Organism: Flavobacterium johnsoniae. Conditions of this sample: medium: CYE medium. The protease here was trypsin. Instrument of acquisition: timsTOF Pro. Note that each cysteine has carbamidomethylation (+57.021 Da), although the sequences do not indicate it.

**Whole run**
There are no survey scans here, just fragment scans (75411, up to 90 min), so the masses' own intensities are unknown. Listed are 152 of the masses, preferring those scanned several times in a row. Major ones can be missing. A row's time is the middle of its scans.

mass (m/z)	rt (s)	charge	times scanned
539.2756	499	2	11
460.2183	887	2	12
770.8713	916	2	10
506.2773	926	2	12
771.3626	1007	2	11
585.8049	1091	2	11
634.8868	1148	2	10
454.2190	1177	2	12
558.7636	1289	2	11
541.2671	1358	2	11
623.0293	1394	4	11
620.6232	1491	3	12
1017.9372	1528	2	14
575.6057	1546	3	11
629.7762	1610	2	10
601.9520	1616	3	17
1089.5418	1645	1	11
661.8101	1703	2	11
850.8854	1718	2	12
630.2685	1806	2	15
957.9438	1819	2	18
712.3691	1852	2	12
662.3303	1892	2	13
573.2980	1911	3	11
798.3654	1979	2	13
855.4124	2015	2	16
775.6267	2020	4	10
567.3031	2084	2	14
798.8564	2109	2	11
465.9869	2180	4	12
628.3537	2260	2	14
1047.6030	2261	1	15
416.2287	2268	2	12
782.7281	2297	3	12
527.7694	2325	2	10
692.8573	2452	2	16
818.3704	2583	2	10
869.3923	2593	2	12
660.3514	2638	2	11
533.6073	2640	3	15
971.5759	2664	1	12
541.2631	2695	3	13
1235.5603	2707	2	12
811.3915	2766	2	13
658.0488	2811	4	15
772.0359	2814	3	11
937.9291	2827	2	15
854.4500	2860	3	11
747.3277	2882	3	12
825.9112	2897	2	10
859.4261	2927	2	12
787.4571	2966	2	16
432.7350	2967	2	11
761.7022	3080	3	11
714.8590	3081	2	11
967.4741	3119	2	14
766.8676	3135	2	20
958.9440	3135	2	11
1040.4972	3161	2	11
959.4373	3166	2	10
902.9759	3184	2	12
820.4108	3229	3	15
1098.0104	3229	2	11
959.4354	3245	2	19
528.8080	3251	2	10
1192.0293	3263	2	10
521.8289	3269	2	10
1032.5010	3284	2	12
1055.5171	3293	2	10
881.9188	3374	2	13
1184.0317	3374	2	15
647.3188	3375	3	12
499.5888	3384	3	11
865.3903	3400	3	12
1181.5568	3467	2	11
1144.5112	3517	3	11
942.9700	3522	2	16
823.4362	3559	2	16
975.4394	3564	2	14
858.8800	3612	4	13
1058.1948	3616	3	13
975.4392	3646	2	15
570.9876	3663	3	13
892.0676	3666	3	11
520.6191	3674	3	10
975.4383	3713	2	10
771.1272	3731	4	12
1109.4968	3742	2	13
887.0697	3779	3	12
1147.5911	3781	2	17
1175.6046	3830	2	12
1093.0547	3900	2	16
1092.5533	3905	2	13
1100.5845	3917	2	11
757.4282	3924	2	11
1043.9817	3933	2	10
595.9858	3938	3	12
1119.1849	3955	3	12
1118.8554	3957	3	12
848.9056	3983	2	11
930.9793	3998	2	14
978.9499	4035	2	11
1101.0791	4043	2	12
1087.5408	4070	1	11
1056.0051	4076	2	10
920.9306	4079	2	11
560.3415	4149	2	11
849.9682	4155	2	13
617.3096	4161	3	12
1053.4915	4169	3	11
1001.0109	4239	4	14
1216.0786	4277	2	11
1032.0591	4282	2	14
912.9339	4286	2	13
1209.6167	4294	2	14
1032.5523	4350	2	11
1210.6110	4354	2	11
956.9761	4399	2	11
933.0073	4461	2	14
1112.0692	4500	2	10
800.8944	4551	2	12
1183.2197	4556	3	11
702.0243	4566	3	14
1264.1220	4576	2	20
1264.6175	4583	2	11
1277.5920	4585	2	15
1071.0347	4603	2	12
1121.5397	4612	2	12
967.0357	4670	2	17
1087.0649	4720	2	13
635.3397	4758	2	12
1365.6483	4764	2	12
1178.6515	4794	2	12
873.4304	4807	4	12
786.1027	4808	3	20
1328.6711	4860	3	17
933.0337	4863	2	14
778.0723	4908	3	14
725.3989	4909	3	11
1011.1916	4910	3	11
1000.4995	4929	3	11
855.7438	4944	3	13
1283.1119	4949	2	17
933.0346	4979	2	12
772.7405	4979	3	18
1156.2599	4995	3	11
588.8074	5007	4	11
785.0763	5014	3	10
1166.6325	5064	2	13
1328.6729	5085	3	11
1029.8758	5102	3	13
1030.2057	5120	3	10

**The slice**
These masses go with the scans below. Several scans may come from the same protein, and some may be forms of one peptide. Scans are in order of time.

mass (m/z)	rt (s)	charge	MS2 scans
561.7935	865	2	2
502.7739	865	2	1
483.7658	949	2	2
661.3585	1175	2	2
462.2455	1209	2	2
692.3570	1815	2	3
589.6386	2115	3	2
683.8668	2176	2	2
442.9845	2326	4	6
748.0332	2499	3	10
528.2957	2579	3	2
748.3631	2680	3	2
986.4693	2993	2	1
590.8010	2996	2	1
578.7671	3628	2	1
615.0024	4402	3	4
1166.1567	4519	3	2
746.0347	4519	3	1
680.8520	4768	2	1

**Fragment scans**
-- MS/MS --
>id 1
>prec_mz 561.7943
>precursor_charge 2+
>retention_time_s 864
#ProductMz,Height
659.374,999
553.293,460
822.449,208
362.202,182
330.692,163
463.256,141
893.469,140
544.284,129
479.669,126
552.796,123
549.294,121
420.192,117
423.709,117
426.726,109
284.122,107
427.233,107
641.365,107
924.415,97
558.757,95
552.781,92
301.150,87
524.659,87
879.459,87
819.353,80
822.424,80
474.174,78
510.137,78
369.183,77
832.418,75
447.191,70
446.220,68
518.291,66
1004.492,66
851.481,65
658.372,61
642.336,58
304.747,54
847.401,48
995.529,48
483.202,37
Assignment: QTAYPVTTNK 0.99
Peak assignments: 362.202 = y3; 463.256 = y4; 659.374 = y6; 822.424 = y7; 893.469 = y8; 301.150 = b3; 446.220 = y4-NH3; 641.365 = y6-H2O; 284.122 = b3-NH3; 447.191 = b4-NH3; 552.781 = precursor-H2O++

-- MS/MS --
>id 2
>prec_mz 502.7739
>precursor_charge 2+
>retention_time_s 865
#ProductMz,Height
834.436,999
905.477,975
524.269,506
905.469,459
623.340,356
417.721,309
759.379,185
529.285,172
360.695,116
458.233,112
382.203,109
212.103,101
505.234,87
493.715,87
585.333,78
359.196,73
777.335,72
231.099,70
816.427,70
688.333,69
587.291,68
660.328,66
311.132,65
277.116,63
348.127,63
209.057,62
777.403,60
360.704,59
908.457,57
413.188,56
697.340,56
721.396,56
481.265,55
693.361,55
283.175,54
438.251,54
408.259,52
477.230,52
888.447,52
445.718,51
Assignment: VAGT[-18.0106]AVFTEK 0.85
Peak assignments: 524.269 = y4; 623.340 = y5; 777.403 = y7; 834.436 = y8; 417.721 = y8++; 905.477 = y9; 382.203 = b5; 359.196 = y3-H2O; 816.427 = y8-H2O; 888.447 = y9-NH3; 212.103 = internal AGT[-18.0106]; 231.099 = internal TE; 477.230 = internal VFTE

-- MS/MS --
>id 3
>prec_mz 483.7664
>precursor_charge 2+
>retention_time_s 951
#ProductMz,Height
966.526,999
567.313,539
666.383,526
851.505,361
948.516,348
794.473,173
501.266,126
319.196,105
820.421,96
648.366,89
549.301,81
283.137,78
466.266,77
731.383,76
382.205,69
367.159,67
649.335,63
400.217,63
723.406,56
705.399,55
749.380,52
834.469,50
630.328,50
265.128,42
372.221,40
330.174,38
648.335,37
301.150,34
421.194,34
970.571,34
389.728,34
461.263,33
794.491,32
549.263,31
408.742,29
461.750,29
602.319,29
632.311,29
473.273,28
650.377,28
Assignment: N[+0.9840]GKVTFTAK 0.98
Peak assignments: 319.196 = y3; 466.266 = y4; 567.313 = y5; 666.383 = y6; 794.473 = y7; 851.505 = y8; 301.150 = b3; 400.217 = b4; 501.266 = b5; 648.335 = b6; 749.380 = b7; 820.421 = b8; 549.301 = y5-H2O; 648.366 = y6-H2O; 834.469 = y8-NH3; 283.137 = b3-H2O; 382.205 = b4-H2O; 630.328 = b6-H2O; 372.221 = a4; 473.273 = a5; 966.526 = precursor

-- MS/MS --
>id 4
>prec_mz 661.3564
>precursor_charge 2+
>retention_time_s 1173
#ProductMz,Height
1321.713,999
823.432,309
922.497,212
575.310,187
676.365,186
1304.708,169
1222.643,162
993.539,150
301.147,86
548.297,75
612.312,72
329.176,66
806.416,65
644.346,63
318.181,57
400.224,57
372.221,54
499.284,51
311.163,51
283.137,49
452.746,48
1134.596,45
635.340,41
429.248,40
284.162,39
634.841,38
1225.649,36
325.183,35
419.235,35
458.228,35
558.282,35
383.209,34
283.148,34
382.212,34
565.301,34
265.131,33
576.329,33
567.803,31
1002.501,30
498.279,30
Assignment: VAGTAVFTEKNGK 0.99
Peak assignments: 318.181 = y3; 575.310 = y5; 676.365 = y6; 823.432 = y7; 922.497 = y8; 993.539 = y9; 1222.643 = y12; 329.176 = b4; 400.224 = b5; 499.284 = b6; 301.147 = y3-NH3; 429.248 = y4-NH3; 558.282 = y5-NH3; 806.416 = y7-NH3; 452.746 = y8-H2O++; 1134.596 = y11-NH3; 567.803 = y11-NH3++; 382.212 = b5-H2O; 1321.713 = precursor

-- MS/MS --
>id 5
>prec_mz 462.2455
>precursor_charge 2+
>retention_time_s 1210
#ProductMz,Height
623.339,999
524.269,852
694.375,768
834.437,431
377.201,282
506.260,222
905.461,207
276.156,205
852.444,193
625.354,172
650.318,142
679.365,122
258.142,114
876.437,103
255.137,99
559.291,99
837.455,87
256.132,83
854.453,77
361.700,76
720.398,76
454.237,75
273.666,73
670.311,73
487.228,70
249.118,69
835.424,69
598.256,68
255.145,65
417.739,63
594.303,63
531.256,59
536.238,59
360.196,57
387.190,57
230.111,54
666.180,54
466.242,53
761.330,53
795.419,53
Assignment: AGTAVFTEK 0.99
Peak assignments: 276.156 = y2; 377.201 = y3; 524.269 = y4; 623.339 = y5; 694.375 = y6; 795.419 = y7; 852.444 = y8; 230.111 = b3; 258.142 = y2-H2O; 506.260 = y4-H2O; 834.437 = y8-H2O; 835.424 = y8-NH3

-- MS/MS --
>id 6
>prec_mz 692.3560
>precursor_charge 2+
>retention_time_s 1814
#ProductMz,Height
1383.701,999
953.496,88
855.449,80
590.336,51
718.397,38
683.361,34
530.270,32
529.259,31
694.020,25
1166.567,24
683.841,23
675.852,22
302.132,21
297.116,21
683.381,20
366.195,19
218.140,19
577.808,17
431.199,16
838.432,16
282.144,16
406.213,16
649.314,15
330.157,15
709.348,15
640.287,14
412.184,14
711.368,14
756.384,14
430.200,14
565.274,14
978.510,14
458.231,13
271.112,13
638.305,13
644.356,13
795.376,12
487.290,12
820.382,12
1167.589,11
Assignment: AGTEAVHQIAGMAK 0.99
Peak assignments: 406.213 = y4; 590.336 = y6; 718.397 = y7; 855.449 = y8; 577.808 = y11++; 430.200 = b5; 529.259 = b6; 978.510 = b10; 1166.567 = b12; 838.432 = y8-NH3; 412.184 = b5-H2O; 683.361 = precursor-H2O++; 683.841 = precursor-NH3++

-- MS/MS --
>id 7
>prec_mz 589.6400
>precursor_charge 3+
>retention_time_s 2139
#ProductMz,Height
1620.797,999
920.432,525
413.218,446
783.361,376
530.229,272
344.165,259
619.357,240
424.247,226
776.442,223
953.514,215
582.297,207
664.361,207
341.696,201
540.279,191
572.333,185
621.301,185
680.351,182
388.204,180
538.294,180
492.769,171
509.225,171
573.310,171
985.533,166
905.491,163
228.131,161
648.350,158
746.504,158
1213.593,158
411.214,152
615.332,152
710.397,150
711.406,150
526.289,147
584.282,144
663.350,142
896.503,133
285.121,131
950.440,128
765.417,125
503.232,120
Assignment: M[+15.9949]T[-18.0106]GLEPGVHAIHIHEK 0.60; or M[+15.9949]TGLE[-18.0106]PGVHAIHIHEK 0.25
Peak assignments under the best match: 413.218 = y3; 526.289 = y4; 663.350 = y5; 776.442 = y6; 424.247 = y7++; 492.769 = y8++; 530.229 = b5; 783.361 = b8; 920.432 = b9; 621.301 = b12++; 1620.797 = b15

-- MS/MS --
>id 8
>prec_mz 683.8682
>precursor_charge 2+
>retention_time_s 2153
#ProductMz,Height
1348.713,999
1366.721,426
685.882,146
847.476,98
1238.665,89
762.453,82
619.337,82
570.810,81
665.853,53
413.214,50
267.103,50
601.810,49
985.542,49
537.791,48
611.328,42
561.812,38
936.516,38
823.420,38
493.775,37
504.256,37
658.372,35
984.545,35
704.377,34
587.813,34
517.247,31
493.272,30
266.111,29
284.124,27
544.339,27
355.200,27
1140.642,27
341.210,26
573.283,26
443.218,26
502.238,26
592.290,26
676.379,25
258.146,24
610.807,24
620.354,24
Assignment: EPGVHAIHIHEK 0.99
Peak assignments: 413.214 = y3; 847.476 = y7; 984.545 = y8; 1140.642 = y10; 570.810 = y10++; 619.337 = y11++; 284.124 = b3; 704.377 = b7; 610.807 = b11++; 258.146 = y2-H2O; 561.812 = y10-H2O++; 266.111 = b3-H2O; 502.238 = b5-H2O; 573.283 = b6-H2O; 823.420 = b8-H2O; 936.516 = b9-H2O; 601.810 = b11-H2O++; 676.379 = a7; 1366.721 = precursor

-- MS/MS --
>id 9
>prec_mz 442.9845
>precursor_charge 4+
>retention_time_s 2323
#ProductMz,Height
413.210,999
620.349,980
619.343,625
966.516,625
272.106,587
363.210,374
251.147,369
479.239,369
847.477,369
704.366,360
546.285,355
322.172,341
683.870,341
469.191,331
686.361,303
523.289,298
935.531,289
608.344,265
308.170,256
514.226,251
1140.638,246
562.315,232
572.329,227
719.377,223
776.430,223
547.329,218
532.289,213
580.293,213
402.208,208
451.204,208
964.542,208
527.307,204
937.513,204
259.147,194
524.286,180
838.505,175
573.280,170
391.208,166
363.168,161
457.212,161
Compared with scan 8, the neutral mass is about 402.19 Da heavier. Shared peaks include scan 8's y3, y7, y10 and y11++.
Assignment: MTGLEPGVHAIHIHEK 0.90
Peak assignments: 413.210 = y3; 776.430 = y6; 847.477 = y7; 1140.638 = y10; 619.343 = y11++; 683.870 = y12++; 966.516 = y8-H2O; 562.315 = y10-NH3++; 272.106 = b3-H2O; 514.226 = b5-H2O; 308.170 = internal VHA; 391.208 = internal PGVH

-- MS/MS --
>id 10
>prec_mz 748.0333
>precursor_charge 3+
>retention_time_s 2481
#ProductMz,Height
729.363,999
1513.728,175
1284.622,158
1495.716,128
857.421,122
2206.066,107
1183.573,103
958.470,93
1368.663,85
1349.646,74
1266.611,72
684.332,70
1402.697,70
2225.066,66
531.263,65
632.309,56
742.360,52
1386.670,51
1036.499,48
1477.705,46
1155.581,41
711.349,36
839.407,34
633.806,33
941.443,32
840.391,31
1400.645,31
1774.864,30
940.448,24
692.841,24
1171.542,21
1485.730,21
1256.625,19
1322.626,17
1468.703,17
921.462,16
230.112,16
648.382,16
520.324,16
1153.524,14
Assignment: GLIVHQGTDDFTTQPTGNAGGR 0.90
Peak assignments: 531.263 = y6; 632.309 = y7; 729.363 = y8; 857.421 = y9; 958.470 = y10; 520.324 = b5; 648.382 = b6; 1036.499 = b10; 1183.573 = b11; 1284.622 = b12; 1513.728 = b14; 711.349 = y8-H2O; 839.407 = y9-H2O; 840.391 = y9-NH3; 941.443 = y10-NH3; 1266.611 = b12-H2O; 633.806 = b12-H2O++; 684.332 = b13-H2O++; 1495.716 = b14-H2O; 1155.581 = a11; 1256.625 = a12; 1485.730 = a14; 742.360 = precursor-NH3+++; 230.112 = internal TQ

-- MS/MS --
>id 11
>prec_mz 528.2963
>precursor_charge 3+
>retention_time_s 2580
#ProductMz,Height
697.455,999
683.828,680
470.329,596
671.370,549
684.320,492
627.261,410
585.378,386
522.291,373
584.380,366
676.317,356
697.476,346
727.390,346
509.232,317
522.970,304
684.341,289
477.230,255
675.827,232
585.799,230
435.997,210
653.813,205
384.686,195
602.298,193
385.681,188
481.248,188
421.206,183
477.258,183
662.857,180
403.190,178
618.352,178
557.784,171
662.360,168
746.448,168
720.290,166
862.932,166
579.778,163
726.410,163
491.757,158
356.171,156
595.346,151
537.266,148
Assignment: LQKEDNGTLNPLLK 0.90
Peak assignments: 470.329 = y4; 584.380 = y5; 697.455 = y6; 671.370 = y12++; 662.360 = b12++; 662.857 = y12-NH3++; 726.410 = y13-H2O++; 356.171 = b6-NH3++; 384.686 = b7-NH3++; 522.291 = precursor-H2O+++

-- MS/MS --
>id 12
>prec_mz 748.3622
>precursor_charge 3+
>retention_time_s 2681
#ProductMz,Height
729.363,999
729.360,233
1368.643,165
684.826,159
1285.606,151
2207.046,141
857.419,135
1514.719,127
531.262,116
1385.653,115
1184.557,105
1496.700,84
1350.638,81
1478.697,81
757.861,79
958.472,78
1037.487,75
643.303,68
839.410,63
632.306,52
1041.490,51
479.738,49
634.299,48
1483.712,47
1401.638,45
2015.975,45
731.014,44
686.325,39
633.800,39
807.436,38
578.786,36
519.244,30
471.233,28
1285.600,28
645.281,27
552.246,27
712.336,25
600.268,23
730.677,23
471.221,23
Compared with scan 10, this peptide measures about 0.99 Da heavier. The peaks in common include that scan's y6, y7, y8, y9 and y10. Moved by the same mass: that scan's b10 to 1037.487, b11 to 1184.557, b12 to 1285.606, b14 to 1514.719.
Assignment: GLIVHQ[+0.9840]GTDDFTTQPTGNAGGR 0.80
Peak assignments: 531.262 = y6; 632.306 = y7; 729.363 = y8; 857.419 = y9; 958.472 = y10; 479.738 = y10++; 807.436 = b8; 1037.487 = b10; 519.244 = b10++; 1184.557 = b11; 1285.606 = b12; 643.303 = b12++; 1514.719 = b14; 757.861 = b14++; 712.336 = y8-NH3; 839.410 = y9-H2O; 471.221 = y10-NH3++; 634.299 = b12-H2O++; 1368.643 = b13-H2O; 684.826 = b13-H2O++; 1496.700 = b14-H2O

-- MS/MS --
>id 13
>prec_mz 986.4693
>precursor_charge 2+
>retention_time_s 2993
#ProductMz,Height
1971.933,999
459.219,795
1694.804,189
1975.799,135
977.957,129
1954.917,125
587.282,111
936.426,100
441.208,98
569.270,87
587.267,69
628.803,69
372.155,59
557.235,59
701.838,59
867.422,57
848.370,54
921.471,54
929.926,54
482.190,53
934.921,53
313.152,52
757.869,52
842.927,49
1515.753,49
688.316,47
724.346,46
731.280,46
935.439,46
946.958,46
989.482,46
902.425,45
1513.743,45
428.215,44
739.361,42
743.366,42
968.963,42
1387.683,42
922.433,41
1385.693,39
Relative to scan 10, this peptide measures about 270.15 Da lighter. Recurring here: scan 10's b14. Shifted by that mass: scan 10's y8 to 459.219 (y5 here), y10 to 688.316 (y7 here).
Assignment: GLIVHQGTDDFTTQPTGNA 0.80
Peak assignments: 459.219 = y5; 587.282 = y6; 688.316 = y7; 936.426 = y9; 921.471 = b9; 1385.693 = b13; 1513.743 = b14; 441.208 = y5-H2O; 569.270 = y6-H2O; 1694.804 = b16-NH3; 977.957 = precursor-NH3++; 1971.933 = precursor; 428.215 = internal TTQP

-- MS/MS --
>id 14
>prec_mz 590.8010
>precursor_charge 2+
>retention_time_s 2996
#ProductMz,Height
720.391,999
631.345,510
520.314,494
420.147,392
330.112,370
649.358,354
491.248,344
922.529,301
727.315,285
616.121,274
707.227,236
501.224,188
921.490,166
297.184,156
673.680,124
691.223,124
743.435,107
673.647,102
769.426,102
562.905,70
Assignment: MESIAEPYIK 0.90
Peak assignments: 520.314 = y4; 649.358 = y5; 720.391 = y6; 631.345 = y5-H2O; 330.112 = b3-H2O

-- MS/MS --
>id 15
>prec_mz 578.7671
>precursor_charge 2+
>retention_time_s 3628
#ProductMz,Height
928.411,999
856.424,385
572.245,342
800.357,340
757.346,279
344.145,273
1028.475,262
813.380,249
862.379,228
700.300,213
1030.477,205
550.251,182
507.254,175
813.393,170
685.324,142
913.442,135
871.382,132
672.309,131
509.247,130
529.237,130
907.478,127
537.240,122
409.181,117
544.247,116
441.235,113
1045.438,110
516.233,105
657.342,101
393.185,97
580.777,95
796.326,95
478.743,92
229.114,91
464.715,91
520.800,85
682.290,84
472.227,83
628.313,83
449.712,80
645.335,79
Assignment: no peptide assigned

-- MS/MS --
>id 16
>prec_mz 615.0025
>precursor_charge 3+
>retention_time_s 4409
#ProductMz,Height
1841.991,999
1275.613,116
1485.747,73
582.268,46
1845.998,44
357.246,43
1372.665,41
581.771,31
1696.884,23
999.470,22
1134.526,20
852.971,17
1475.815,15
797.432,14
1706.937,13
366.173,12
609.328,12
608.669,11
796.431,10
Assignment: not identified

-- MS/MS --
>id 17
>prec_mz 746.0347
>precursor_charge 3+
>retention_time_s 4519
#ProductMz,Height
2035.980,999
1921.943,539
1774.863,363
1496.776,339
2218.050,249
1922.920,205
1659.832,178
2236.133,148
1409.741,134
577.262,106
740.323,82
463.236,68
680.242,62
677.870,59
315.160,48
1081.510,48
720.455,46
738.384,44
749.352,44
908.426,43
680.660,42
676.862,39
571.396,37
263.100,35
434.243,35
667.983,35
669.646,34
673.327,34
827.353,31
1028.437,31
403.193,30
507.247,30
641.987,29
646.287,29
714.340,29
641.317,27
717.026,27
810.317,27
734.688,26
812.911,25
Assignment: SLNFDYSGPIDGHDFPTLIK 0.90
Peak assignments: 676.862 = y12++; 1409.741 = y13; 1496.776 = y14; 1659.832 = y15; 1774.863 = y16; 1921.943 = y17; 641.317 = y17+++; 2035.980 = y18; 717.026 = y19+++; 577.262 = b5; 740.323 = b6; 827.353 = b7; 263.100 = internal FD

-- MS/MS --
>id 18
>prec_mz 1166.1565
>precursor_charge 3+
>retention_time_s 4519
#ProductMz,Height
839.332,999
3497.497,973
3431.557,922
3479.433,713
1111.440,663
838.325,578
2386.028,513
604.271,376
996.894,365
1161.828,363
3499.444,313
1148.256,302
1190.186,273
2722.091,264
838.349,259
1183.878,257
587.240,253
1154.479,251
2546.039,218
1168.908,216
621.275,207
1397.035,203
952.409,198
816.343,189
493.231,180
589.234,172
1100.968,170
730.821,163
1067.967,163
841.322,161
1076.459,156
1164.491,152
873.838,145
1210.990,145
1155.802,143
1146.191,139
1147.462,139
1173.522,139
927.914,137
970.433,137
Assignment: GDIGNFTADANGN[+0.9840]GSITFTTDEWCIGCEDETK 0.35
Peak assignments: 621.275 = y5; 838.325 = y7; 1111.440 = y9; 1210.990 = y21++; 604.271 = b6; 1076.459 = b11; 2386.028 = b23; 2546.039 = b24; 587.240 = b6-NH3

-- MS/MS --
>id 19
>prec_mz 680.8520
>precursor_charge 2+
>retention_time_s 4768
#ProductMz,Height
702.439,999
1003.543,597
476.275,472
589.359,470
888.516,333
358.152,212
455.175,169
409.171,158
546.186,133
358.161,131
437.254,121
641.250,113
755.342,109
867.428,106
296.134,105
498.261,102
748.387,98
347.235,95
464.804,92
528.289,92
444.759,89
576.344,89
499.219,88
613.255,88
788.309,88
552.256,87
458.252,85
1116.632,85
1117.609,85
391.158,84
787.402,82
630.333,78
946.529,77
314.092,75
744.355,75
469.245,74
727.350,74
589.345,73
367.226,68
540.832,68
Assignment: EDIDWLIESLK 0.99
Peak assignments: 347.235 = y3; 476.275 = y4; 589.359 = y5; 702.439 = y6; 888.516 = y7; 444.759 = y7++; 1003.543 = y8; 1116.632 = y9; 358.161 = b3; 455.175 = b4-H2O; 641.250 = b5-H2O; 867.428 = b7-H2O

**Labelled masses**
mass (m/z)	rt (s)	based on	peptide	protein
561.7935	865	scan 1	QTAYPVTTNK	TonB-dependent siderophore receptor (A5FHL1)
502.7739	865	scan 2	VAGT[-18.0106]AVFTEK	Superoxide dismutase [Cu-Zn] (A0A1M6XA51)
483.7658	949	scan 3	N[+0.9840]GKVTFTAK	Superoxide dismutase [Cu-Zn] (A0A1M6XA51)
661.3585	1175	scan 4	VAGTAVFTEKNGK	Superoxide dismutase [Cu-Zn] (A0A1M6XA51)
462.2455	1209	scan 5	AGTAVFTEK	Superoxide dismutase [Cu-Zn] (A0A1M6XA51)
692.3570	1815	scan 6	AGTEAVHQIAGMAK	cysteine desulfurase (A5FGX3)
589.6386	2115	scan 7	M[+15.9949]T[-18.0106]GLEPGVHAIHIHEK (site uncertain)	Superoxide dismutase [Cu-Zn] (A0A1M6XA51)
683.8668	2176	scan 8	EPGVHAIHIHEK	Superoxide dismutase [Cu-Zn] (A0A1M6XA51)
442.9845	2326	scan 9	MTGLEPGVHAIHIHEK	Superoxide dismutase [Cu-Zn] (A0A1M6XA51)
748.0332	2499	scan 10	GLIVHQGTDDFTTQPTGNAGGR	Superoxide dismutase [Cu-Zn] (A0A1M6XA51)
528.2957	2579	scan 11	LQKEDNGTLNPLLK	ABC transporter, ATPase subunit (A5FCR6)
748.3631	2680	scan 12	GLIVHQ[+0.9840]GTDDFTTQPTGNAGGR (uncertain)	Superoxide dismutase [Cu-Zn] (A0A1M6XA51), if the peptide is right
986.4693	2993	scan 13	GLIVHQGTDDFTTQPTGNA (uncertain)	Superoxide dismutase [Cu-Zn] (A0A1M6XA51), if the peptide is right
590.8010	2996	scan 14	MESIAEPYIK	pyrH
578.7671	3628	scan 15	not assigned	-
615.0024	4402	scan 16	not assigned	-
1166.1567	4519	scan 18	GDIGNFTADANGN[+0.9840]GSITFTTDEWCIGCEDETK (only a guess)	Superoxide dismutase [Cu-Zn] (A0A1M6XA51), if the peptide is right
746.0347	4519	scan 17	SLNFDYSGPIDGHDFPTLIK	dxs
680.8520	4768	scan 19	EDIDWLIESLK	cysteine desulfurase (A5FGX3)

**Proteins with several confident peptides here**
- Scans 2, 3, 4, 5, 7, 8, 9 and 10: 7 peptides of Superoxide dismutase [Cu-Zn] (SAMN05444388_102317, A0A1M6XA51). These scans cover residues 42-76 and 146-167 of its 175 residues. Scans 12, 13 and 18 may belong here too.
- Scans 6 and 19: 2 peptides of cysteine desulfurase (Fjoh_2511, A5FGX3). These scans cover residues 250-263 and 377-387 of its 389 residues.